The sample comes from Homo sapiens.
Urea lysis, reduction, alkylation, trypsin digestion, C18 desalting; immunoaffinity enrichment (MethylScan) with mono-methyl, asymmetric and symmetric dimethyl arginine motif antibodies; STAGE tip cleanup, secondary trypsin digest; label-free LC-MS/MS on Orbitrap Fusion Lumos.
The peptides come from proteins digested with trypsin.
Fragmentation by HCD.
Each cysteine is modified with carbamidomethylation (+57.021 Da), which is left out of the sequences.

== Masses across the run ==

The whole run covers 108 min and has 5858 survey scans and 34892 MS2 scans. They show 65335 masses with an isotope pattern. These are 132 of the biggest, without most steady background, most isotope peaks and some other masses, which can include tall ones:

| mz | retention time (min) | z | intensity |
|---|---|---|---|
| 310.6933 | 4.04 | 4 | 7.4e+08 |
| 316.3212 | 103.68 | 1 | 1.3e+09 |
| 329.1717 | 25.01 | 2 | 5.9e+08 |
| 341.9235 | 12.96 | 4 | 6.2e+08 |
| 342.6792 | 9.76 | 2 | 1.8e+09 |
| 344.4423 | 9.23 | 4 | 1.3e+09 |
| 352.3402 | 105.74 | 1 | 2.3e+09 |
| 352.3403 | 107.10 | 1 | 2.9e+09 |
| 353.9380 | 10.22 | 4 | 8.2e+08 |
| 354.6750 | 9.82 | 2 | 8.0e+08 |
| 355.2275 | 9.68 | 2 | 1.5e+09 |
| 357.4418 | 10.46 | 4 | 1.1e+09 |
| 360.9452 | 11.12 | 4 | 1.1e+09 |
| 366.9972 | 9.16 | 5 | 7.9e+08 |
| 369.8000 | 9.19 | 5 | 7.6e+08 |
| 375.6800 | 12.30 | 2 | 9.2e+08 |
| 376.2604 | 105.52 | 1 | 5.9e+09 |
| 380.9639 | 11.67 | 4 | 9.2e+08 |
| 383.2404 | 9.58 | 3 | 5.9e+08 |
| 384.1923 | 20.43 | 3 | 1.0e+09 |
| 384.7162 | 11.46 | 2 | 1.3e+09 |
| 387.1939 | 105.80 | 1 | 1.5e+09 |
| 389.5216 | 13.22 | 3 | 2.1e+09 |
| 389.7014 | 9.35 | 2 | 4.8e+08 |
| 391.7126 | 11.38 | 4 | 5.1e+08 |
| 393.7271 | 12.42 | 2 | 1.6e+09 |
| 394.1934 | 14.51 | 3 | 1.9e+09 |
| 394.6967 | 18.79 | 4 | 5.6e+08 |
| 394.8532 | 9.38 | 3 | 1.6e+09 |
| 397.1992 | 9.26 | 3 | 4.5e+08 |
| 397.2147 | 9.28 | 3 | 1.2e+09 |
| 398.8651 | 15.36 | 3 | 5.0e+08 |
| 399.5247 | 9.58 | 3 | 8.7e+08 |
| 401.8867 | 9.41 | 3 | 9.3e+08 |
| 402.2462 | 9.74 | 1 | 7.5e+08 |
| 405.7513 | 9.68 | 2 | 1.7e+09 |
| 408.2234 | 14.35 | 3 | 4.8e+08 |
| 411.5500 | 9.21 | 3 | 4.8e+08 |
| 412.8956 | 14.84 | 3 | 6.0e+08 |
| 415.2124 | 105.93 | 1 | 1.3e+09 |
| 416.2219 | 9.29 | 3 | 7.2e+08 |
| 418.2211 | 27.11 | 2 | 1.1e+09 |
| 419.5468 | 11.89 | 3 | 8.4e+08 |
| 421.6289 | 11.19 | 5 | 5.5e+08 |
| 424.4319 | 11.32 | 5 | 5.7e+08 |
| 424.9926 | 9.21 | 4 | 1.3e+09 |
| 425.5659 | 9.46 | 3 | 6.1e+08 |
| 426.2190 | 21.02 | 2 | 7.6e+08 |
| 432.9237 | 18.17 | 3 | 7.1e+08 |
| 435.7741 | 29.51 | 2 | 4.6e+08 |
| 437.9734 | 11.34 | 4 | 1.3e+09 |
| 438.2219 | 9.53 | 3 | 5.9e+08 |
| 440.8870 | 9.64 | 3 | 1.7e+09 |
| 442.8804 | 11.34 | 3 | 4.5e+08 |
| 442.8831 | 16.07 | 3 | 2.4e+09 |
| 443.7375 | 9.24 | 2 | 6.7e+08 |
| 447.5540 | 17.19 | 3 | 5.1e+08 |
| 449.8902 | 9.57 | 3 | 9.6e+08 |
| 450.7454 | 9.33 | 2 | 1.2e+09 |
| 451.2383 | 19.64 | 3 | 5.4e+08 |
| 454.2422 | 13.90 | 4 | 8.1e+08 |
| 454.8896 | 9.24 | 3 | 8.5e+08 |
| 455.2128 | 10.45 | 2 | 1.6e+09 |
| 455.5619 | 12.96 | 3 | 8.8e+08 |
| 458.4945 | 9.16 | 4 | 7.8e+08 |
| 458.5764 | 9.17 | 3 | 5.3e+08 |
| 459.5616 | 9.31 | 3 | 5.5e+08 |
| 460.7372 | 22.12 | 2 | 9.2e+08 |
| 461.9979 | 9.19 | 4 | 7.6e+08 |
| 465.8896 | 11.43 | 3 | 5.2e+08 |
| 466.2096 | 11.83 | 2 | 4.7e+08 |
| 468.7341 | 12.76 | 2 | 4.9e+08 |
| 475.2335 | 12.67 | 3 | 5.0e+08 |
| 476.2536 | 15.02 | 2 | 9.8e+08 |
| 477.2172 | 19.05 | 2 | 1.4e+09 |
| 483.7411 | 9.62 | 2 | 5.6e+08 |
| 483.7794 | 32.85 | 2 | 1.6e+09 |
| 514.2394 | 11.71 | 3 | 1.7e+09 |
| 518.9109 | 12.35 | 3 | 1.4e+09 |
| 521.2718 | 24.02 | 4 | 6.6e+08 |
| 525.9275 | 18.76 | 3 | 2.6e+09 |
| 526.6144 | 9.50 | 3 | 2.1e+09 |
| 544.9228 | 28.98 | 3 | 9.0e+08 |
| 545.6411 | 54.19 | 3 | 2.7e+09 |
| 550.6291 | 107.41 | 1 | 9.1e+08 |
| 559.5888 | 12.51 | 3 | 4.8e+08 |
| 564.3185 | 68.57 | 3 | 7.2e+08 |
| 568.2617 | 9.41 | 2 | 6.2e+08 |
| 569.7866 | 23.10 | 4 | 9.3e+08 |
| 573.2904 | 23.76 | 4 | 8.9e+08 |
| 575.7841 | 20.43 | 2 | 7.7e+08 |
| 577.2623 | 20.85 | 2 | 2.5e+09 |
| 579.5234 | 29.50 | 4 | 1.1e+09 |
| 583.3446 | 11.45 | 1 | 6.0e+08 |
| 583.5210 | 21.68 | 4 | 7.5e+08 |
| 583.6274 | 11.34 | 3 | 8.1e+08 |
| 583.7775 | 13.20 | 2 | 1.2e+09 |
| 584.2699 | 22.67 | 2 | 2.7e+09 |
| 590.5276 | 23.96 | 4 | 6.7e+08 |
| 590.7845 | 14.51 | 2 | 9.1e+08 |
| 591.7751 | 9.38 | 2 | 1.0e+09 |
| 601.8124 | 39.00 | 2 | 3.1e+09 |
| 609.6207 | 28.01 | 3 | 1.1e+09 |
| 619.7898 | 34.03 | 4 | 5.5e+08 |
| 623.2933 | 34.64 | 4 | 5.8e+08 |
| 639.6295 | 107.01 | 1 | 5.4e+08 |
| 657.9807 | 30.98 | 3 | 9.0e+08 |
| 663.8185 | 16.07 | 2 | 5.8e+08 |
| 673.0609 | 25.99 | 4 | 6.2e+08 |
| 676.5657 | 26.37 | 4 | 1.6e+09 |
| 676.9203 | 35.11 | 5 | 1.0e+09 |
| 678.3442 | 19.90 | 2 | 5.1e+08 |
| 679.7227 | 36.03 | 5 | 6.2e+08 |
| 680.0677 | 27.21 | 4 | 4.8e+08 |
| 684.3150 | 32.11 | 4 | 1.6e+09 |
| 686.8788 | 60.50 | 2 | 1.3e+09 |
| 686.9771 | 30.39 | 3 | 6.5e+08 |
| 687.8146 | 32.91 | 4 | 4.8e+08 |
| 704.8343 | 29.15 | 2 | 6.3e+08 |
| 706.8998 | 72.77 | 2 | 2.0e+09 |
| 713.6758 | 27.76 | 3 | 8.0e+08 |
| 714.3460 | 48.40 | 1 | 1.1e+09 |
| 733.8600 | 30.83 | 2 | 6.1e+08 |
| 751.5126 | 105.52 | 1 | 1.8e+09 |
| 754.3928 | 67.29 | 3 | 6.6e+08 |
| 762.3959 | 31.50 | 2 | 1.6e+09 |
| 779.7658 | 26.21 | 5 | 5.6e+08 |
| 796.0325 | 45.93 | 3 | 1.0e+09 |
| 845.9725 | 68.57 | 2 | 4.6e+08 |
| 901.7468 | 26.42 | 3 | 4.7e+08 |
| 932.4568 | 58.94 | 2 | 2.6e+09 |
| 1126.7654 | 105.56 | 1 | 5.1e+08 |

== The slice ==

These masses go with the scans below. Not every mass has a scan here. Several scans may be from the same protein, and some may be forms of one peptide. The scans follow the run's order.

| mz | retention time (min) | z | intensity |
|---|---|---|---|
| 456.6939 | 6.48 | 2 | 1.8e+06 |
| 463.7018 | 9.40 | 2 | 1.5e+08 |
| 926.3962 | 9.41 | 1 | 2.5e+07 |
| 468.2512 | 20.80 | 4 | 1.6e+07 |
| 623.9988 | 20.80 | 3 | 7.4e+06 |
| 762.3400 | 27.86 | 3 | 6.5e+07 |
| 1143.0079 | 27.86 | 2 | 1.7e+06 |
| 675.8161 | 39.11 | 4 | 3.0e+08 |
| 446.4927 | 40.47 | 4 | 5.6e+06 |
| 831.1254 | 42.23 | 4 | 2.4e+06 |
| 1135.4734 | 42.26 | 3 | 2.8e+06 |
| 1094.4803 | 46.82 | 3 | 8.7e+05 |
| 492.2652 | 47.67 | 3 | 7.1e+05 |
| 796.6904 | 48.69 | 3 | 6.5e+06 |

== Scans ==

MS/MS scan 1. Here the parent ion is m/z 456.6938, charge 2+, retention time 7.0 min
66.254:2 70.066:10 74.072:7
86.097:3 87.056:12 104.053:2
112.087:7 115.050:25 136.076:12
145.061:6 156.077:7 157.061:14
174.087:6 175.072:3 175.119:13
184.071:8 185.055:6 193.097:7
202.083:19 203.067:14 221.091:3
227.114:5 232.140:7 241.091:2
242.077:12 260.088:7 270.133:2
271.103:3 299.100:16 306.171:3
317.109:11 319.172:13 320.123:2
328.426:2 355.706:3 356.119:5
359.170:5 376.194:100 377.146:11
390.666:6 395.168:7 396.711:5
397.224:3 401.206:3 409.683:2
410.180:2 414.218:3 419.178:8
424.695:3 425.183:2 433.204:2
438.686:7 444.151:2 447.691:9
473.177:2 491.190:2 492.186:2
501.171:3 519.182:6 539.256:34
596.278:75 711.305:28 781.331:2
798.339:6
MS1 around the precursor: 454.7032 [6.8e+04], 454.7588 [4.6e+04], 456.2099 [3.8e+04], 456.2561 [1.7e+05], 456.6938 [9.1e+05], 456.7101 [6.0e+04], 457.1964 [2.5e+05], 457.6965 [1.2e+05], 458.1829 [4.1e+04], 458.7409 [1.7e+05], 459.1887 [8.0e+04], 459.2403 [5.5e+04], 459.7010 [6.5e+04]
What it could be:
  GGSDGYGSGR (very strong)
Source protein: Heterogeneous nuclear ribonucleoproteins A2/B1 (HNRNPA2B1, P22626)
Fragment annotation: 376.194 = y4, 596.278 = y6, 539.256 = y5, 711.305 = y7, 115.050 = b2, 202.083 = b3, 299.100 = b4-H2O, 203.067 = SD internal, 319.172 = y3, 175.119 = y1, 136.076 = immonium Y, 242.077 = GSD-H2O internal, 87.056 = a2, 317.109 = b4, 447.691 = precursor-H2O²⁺, 184.071 = b3-H2O, 419.178 = y9-H2O²⁺, 112.087 = immonium R-NH3, 193.097 = GY-CO internal, 260.088 = GSD internal, 232.140 = y2, 185.055 = SD-H2O internal, 145.061 = GS internal, 390.666 = y8-H2O²⁺, 519.182 = b6-H2O, 174.087 = a3, 798.339 = y8, 359.170 = y4-NH3, 356.119 = b5-H2O, 175.072 = SD-CO internal, 221.091 = GY internal, 270.133 = y5²⁺

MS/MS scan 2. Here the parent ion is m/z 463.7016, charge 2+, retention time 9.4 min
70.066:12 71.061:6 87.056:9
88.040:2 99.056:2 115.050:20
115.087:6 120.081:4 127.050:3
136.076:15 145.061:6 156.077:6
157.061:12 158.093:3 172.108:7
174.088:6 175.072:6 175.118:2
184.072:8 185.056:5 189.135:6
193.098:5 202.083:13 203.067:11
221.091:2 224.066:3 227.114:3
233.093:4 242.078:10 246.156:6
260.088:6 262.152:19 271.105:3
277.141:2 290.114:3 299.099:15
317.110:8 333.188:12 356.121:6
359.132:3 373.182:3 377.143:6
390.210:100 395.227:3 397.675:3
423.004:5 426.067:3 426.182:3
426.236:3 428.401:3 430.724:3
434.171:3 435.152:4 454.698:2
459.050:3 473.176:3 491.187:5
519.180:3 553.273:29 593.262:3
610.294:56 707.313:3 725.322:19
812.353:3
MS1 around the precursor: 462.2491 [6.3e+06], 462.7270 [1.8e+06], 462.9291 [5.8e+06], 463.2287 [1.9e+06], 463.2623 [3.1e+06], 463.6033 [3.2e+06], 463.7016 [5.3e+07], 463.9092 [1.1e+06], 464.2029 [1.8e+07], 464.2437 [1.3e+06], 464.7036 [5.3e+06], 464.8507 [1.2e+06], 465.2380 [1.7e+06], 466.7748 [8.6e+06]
Relative to scan 1, the neutral mass is about 14.02 Da heavier. Recurring here: scan 1's b2, b3 and b4. Moved by the same mass: scan 1's y1 to 189.135, y2 to 246.156, y3 to 333.188, y4 to 390.210, y5 to 553.273.
What it could be:
  GGSDGYGSGR[Methyl] (very strong)
Source protein: Heterogeneous nuclear ribonucleoproteins A2/B1 (HNRNPA2B1, P22626)
Fragment annotation: 390.210 = y4, 610.294 = y6, 553.273 = y5, 115.050 = b2, 725.322 = y7, 136.076 = immonium Y, 299.099 = b4-H2O, 202.083 = b3, 333.188 = y3, 203.067 = SD internal, 242.078 = GSD-H2O internal, 87.056 = a2, 184.072 = b3-H2O, 317.110 = b4, 172.108 = y1-NH3, 246.156 = y2, 145.061 = GS internal, 174.088 = a3, 356.121 = b5-H2O, 260.088 = GSD internal, 189.135 = y1, 175.072 = SD-CO internal, 185.056 = SD-H2O internal, 193.098 = GY-CO internal, 707.313 = y7-H2O, 373.182 = y4-NH3, 127.050 = GS-H2O internal, 812.353 = y8, 426.182 = y9-H2O²⁺, 519.180 = b6-H2O, 397.675 = y8-H2O²⁺, 88.040 = immonium D, 454.698 = precursor-H2O²⁺, 221.091 = GY internal, 277.141 = y5²⁺

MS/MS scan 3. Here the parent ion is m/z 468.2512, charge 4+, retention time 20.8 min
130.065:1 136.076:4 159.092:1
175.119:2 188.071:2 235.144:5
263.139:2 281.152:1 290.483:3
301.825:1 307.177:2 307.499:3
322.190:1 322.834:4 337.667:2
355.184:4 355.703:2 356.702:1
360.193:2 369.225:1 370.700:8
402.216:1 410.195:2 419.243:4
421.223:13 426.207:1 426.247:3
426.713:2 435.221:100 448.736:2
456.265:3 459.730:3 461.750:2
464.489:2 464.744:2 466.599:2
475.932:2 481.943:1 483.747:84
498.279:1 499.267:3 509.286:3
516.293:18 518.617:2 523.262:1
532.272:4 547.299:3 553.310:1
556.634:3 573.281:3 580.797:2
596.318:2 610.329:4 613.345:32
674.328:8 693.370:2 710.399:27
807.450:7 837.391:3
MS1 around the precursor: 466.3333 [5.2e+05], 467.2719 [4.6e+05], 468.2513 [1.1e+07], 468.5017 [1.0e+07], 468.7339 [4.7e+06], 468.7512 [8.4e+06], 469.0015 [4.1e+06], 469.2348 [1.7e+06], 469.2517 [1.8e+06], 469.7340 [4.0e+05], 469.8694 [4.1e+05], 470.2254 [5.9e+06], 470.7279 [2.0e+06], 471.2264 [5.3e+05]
What it could be:
  GR[Methyl]GGR[Methyl]GGNEPPPPPPPFR (moderate)
Source protein: Serine/threonine-protein phosphatase 1 regulatory subunit 10 (PPP1R10, Q96QC0), if the peptide is right
Fragment annotation: 435.221 = b9²⁺, 483.747 = b10²⁺, 613.345 = y5, 710.399 = y6, 516.293 = y4, 370.700 = b8²⁺, 807.450 = y7, 532.272 = b11²⁺, 322.834 = b10³⁺, 355.184 = b11³⁺, 419.243 = y3, 499.267 = y4-NH3, 290.483 = b9³⁺, 355.703 = y6²⁺, 596.318 = y5-NH3, 175.119 = y1, 580.797 = b12²⁺, 693.370 = y6-NH3, 307.177 = y5²⁺, 402.216 = y3-NH3, 498.279 = y4-H2O, 322.190 = y2

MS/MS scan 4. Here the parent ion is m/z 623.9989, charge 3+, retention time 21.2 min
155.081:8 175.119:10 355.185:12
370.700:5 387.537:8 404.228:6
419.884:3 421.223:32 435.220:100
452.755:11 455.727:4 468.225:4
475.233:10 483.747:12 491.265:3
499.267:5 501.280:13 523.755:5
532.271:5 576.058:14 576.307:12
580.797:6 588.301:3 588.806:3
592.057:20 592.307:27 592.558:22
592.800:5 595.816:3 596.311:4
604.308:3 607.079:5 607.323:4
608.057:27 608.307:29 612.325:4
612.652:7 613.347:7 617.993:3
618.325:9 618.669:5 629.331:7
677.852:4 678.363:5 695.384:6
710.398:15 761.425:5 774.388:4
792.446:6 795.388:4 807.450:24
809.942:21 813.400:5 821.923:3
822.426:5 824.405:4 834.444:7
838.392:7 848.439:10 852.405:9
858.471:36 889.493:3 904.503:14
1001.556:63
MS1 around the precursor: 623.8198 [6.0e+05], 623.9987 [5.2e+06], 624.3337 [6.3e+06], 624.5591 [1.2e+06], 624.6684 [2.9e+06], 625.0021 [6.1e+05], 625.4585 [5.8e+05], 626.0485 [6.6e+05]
What it could be:
  GR[Methyl]GGR[Methyl]GGNEPPPPPPPFR (strong)
Source protein: Serine/threonine-protein phosphatase 1 regulatory subunit 10 (PPP1R10, Q96QC0)
Fragment annotation: 435.220 = b9²⁺, 1001.556 = y9, 807.450 = y7, 710.398 = y6, 904.503 = y8, 501.280 = y9²⁺, 483.747 = b10²⁺, 452.755 = y8²⁺, 848.439 = b17²⁺, 175.119 = y1, 475.233 = b10-NH3²⁺, 852.405 = b9-NH3, 618.325 = precursor-NH3³⁺, 613.347 = y5, 629.331 = b13²⁺, 580.797 = b12²⁺, 404.228 = y7²⁺, 532.271 = b11²⁺, 523.755 = b11-NH3²⁺, 822.426 = y16²⁺ M+1, 499.267 = y4-NH3, 370.700 = b8²⁺, 677.852 = b14²⁺, 821.923 = y16²⁺, 617.993 = precursor-H2O³⁺

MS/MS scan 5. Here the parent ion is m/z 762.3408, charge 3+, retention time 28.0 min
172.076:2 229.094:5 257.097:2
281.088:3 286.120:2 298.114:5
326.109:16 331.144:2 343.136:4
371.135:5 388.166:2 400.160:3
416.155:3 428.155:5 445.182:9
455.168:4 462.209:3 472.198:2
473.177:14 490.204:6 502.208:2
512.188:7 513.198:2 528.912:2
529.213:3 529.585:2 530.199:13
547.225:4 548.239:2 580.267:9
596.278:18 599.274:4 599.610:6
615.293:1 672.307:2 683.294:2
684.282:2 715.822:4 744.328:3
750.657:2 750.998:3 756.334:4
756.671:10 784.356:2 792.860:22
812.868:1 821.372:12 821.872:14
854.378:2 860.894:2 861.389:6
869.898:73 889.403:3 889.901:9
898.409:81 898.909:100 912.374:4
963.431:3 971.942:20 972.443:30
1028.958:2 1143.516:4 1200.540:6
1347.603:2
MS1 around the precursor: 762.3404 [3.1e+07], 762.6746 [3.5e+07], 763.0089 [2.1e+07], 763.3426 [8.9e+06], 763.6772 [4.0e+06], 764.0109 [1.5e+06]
What it could be:
  GGGGNFGPGPGSNFR[Methyl]GGSDGYGSGR (very strong)
Source protein: Heterogeneous nuclear ribonucleoproteins A2/B1 (HNRNPA2B1, P22626)
Fragment annotation: 898.909 = y19²⁺ M+1, 898.409 = y19²⁺, 869.898 = y18²⁺, 972.443 = y20²⁺ M+1, 792.860 = y16²⁺, 971.942 = y20²⁺, 596.278 = y6, 326.109 = b5-NH3, 821.872 = y17²⁺ M+1, 473.177 = b6-NH3, 530.199 = b7-NH3, 821.372 = y17²⁺, 756.671 = precursor-NH3³⁺, 889.901 = y19-NH3²⁺, 861.389 = y18-NH3²⁺, 490.204 = b6, 229.094 = b4, 343.136 = b5, 547.225 = b7, 756.334 = precursor-H2O³⁺, 912.374 = y10, 529.213 = b7-H2O, 889.403 = y19-H2O²⁺, 462.209 = a6, 963.431 = y20-NH3²⁺, 860.894 = y18-H2O²⁺, 472.198 = b6-H2O, 683.294 = b9-H2O, 1028.958 = y21²⁺, 672.307 = y13²⁺

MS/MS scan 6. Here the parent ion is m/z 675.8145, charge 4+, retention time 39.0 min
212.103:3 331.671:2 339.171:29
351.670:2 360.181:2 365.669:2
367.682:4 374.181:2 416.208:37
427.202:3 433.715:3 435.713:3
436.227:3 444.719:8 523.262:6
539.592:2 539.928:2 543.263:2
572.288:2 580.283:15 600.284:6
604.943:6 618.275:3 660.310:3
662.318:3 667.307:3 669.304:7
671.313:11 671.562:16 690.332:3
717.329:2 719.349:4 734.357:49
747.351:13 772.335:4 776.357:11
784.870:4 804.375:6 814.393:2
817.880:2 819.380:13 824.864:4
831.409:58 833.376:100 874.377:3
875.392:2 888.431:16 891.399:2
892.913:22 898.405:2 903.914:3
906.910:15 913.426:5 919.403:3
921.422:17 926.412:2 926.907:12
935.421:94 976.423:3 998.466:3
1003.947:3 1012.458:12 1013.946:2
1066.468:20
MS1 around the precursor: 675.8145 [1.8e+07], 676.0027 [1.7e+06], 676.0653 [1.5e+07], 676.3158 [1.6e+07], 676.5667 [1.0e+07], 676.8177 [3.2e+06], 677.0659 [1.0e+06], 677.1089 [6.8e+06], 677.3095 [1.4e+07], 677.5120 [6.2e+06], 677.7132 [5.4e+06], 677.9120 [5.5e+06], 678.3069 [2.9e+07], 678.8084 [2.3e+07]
What it could be:
  SGR[Methyl]GGNFGFGDSR[Methyl]GGGGNFGPGPGSNFR (moderate)
Source protein: Heterogeneous nuclear ribonucleoproteins A2/B1 (HNRNPA2B1, P22626), if the peptide is right
Fragment annotation: 833.376 = b18²⁺, 935.421 = b20²⁺, 831.409 = y8, 734.357 = y7, 416.208 = y8²⁺, 339.171 = y6²⁺, 1066.468 = b11, 671.562 = precursor-NH3⁴⁺, 888.431 = y9, 580.283 = y5, 906.910 = b19²⁺, 747.351 = b8, 926.907 = b20-NH3²⁺, 1012.458 = b22²⁺, 671.313 = precursor-H2O⁴⁺, 776.357 = b17²⁺, 444.719 = y9²⁺, 523.262 = y4, 604.943 = b19³⁺, 824.864 = b18-NH3²⁺, 367.682 = y7²⁺, 662.318 = b13²⁺, 435.713 = y9-H2O²⁺, 436.227 = y3, 903.914 = y19²⁺, 212.103 = GPG internal, 660.310 = y6-NH3, 690.332 = b7, 1003.947 = b22-NH3²⁺, 898.405 = b19-NH3²⁺, 543.263 = b6, 717.329 = y7-NH3, 365.669 = b8-NH3²⁺, 926.412 = b20-H2O²⁺, 374.181 = b8²⁺

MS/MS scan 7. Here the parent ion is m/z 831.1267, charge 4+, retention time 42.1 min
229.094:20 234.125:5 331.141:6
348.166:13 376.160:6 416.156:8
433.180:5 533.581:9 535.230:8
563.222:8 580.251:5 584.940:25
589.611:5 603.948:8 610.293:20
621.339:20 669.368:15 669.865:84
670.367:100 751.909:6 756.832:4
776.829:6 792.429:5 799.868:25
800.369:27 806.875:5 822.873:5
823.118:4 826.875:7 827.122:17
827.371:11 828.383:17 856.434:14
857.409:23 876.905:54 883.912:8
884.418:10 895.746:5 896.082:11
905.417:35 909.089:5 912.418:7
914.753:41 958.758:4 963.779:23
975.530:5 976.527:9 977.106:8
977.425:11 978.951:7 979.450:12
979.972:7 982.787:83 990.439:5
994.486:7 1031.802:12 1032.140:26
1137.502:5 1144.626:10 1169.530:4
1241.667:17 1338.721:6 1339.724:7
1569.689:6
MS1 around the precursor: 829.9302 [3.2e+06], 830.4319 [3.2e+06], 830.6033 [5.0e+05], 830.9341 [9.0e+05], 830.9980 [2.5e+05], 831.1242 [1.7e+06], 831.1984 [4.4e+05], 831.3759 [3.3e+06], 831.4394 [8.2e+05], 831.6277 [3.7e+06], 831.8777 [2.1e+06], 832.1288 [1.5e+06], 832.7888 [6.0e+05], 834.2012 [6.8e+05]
What it could be:
  GGNFGFGDSR[Dimethyl]GGGGNFGPGPGSNFR[Dimethyl]GGSDGYGSGR (very weak)
Source protein: Heterogeneous nuclear ribonucleoproteins A2/B1 (HNRNPA2B1, P22626), if the peptide is right
Fragment annotation: 876.905 = y18²⁺, 914.753 = y29³⁺, 905.417 = y19²⁺, 800.369 = y16²⁺ M+1, 1032.140 = y32³⁺ M+1, 584.940 = y18³⁺, 799.868 = y16²⁺, 963.779 = y30³⁺, 857.409 = y27³⁺, 229.094 = b3, 827.122 = precursor-NH3⁴⁺ M+1, 828.383 = y17²⁺, 348.166 = a4, 1031.802 = y32³⁺, 979.450 = y20²⁺ M+1, 827.371 = precursor-NH3⁴⁺ M+2, 896.082 = y28³⁺ M+1, 533.581 = y16³⁺, 563.222 = b6-NH3, 603.948 = y19³⁺, 416.156 = b5-NH3, 978.951 = y20²⁺, 826.875 = precursor-NH3⁴⁺, 776.829 = b17-NH3²⁺, 1569.689 = b17, 376.160 = b4, 1137.502 = b12, 433.180 = b5, 895.746 = y28³⁺, 580.251 = b6, 756.832 = b16²⁺

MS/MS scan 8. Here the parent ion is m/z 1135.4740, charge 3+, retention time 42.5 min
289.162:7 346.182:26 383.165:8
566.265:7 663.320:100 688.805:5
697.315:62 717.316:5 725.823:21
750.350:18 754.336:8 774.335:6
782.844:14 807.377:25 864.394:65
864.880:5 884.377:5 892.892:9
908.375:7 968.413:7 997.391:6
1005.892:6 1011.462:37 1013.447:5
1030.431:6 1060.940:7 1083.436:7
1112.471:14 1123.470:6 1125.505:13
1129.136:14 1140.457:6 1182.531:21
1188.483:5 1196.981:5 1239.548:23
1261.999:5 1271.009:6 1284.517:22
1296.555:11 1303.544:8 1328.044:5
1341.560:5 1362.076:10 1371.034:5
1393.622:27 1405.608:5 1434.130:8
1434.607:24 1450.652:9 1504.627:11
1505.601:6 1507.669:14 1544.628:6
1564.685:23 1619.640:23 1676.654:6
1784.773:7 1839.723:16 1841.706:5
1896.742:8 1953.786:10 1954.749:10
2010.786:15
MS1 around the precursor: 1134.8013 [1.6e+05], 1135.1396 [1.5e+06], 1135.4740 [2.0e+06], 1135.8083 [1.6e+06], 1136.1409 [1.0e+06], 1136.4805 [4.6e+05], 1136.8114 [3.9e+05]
What it could be: unidentified

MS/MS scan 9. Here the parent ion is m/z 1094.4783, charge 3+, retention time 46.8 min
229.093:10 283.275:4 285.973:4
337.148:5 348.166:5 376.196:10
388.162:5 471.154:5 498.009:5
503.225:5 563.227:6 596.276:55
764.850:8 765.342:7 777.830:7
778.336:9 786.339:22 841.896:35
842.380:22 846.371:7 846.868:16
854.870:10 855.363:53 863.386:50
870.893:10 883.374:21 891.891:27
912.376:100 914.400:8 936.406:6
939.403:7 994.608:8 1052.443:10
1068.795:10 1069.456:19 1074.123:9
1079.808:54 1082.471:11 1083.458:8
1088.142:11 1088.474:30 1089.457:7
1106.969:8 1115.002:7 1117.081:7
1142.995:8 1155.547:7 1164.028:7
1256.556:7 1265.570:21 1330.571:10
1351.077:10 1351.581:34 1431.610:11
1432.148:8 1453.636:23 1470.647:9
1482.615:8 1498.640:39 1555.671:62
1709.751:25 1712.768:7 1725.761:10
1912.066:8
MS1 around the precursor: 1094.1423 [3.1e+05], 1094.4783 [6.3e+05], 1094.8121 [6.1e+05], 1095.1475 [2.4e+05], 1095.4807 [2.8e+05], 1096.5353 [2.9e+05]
What it could be:
  GGNFGFGDSRGGGGNFGP[Oxidation]GPGSNFRGGSDGYGSGR (very weak)
  GGNFGFGDSRGGGGNFGPGP[Oxidation]GSNFRGGSDGYGSGR (very weak)
Positional isomers that this scan does not fully resolve.
Source protein: Heterogeneous nuclear ribonucleoproteins A2/B1 (HNRNPA2B1, P22626), if the peptide is right
Fragment annotation (best match): 912.376 = y10, 596.276 = y6, 855.363 = y9, 1351.581 = y29²⁺, 1088.474 = precursor-H2O³⁺, 1453.636 = b31²⁺, 1265.570 = y27²⁺, 376.196 = y4, 870.893 = y18²⁺, 229.093 = b3, 1052.443 = b11, 1106.969 = y24-NH3²⁺, 1256.556 = y27-H2O²⁺, 563.227 = b6-NH3, 503.225 = PGSNF internal

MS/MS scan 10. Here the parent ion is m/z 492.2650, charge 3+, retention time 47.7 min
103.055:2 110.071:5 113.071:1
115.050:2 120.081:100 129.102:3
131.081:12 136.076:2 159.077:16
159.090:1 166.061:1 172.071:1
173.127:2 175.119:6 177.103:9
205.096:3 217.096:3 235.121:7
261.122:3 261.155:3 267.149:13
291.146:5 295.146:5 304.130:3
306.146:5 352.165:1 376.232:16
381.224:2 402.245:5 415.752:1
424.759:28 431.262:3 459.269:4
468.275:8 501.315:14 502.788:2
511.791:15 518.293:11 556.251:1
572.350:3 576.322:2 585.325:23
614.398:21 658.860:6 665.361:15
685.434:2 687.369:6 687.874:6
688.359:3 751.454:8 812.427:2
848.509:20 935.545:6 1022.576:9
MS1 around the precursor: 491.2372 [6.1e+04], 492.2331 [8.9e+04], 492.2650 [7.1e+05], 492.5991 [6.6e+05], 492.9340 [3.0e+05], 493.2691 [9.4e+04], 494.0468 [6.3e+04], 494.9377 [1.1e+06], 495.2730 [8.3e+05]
What it could be:
  TGFFSSPHLVQVR (very strong)
Source protein: Folylpolyglutamate synthase, mitochondrial (FPGS, Q05932)
Fragment annotation: 120.081 = immonium F, 424.759 = y7²⁺, 585.325 = y10²⁺, 614.398 = y5, 848.509 = y7, 159.077 = b2, 376.232 = y6²⁺, 511.791 = y9²⁺, 501.315 = y4, 267.149 = FF-CO internal, 131.081 = a2, 1022.576 = y9, 177.103 = GF-CO internal, 751.454 = y6, 468.275 = y8²⁺, 235.121 = PH internal, 658.860 = y11²⁺, 687.874 = y12²⁺ M+1, 935.545 = y8, 687.369 = y12²⁺, 175.119 = y1, 402.245 = y3, 295.146 = FF internal, 110.071 = immonium H, 306.146 = b3, 459.269 = y8-H2O²⁺, 205.096 = GF internal, 576.322 = y10-H2O²⁺, 502.788 = y9-H2O²⁺, 352.165 = GFF internal

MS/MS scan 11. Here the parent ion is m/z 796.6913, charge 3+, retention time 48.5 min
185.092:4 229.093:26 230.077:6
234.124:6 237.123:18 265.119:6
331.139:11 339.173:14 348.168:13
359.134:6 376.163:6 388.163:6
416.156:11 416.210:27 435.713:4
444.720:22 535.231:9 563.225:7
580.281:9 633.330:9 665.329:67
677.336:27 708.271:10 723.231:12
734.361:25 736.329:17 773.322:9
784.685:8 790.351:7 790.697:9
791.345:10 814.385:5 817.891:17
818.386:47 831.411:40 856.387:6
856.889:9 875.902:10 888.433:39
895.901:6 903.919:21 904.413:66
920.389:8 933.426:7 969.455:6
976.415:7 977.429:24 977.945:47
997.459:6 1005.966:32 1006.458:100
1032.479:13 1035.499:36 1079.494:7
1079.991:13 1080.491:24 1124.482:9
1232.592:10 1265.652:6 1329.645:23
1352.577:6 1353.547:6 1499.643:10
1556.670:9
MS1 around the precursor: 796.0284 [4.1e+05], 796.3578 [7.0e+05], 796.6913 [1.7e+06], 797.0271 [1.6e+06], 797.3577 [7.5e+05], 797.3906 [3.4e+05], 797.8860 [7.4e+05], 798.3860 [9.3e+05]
What it could be: no reliable match

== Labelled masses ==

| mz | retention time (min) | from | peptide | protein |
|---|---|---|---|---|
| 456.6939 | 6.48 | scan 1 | GGSDGYGSGR | HNRNPA2B1 |
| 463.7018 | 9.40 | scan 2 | GGSDGYGSGR[Methyl] | HNRNPA2B1 |
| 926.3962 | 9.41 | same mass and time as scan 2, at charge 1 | GGSDGYGSGR[Methyl] | HNRNPA2B1 |
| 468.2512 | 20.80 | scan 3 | GR[Methyl]GGR[Methyl]GGNEPPPPPPPFR (uncertain) | PPP1R10, if the peptide is right |
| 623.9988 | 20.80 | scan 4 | GR[Methyl]GGR[Methyl]GGNEPPPPPPPFR | PPP1R10 |
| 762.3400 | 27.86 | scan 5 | GGGGNFGPGPGSNFR[Methyl]GGSDGYGSGR | HNRNPA2B1 |
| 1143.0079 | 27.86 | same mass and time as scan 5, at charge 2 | GGGGNFGPGPGSNFR[Methyl]GGSDGYGSGR | HNRNPA2B1 |
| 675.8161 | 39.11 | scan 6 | SGR[Methyl]GGNFGFGDSR[Methyl]GGGGNFGPGPGSNFR (uncertain) | HNRNPA2B1, if the peptide is right |
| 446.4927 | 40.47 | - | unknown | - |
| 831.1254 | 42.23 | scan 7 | GGNFGFGDSR[Dimethyl]GGGGNFGPGPGSNFR[Dimethyl]GGSDGYGSGR (only a guess) | HNRNPA2B1, if the peptide is right |
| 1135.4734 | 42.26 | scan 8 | unknown | - |
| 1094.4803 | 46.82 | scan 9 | GGNFGFGDSRGGGGNFGP[Oxidation]GPGSNFRGGSDGYGSGR (only a guess) | HNRNPA2B1, if the peptide is right |
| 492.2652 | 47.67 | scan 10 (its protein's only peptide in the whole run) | TGFFSSPHLVQVR | FPGS (rests on one peptide) |
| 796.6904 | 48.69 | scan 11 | unknown | - |

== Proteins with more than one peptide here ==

- Scans 1, 2 and 5: 2 peptides of Heterogeneous nuclear ribonucleoproteins A2/B1 (HNRNPA2B1, P22626). These scans cover residues 214-238 of its 353 residues. Scans 6, 7 and 9 may belong here too.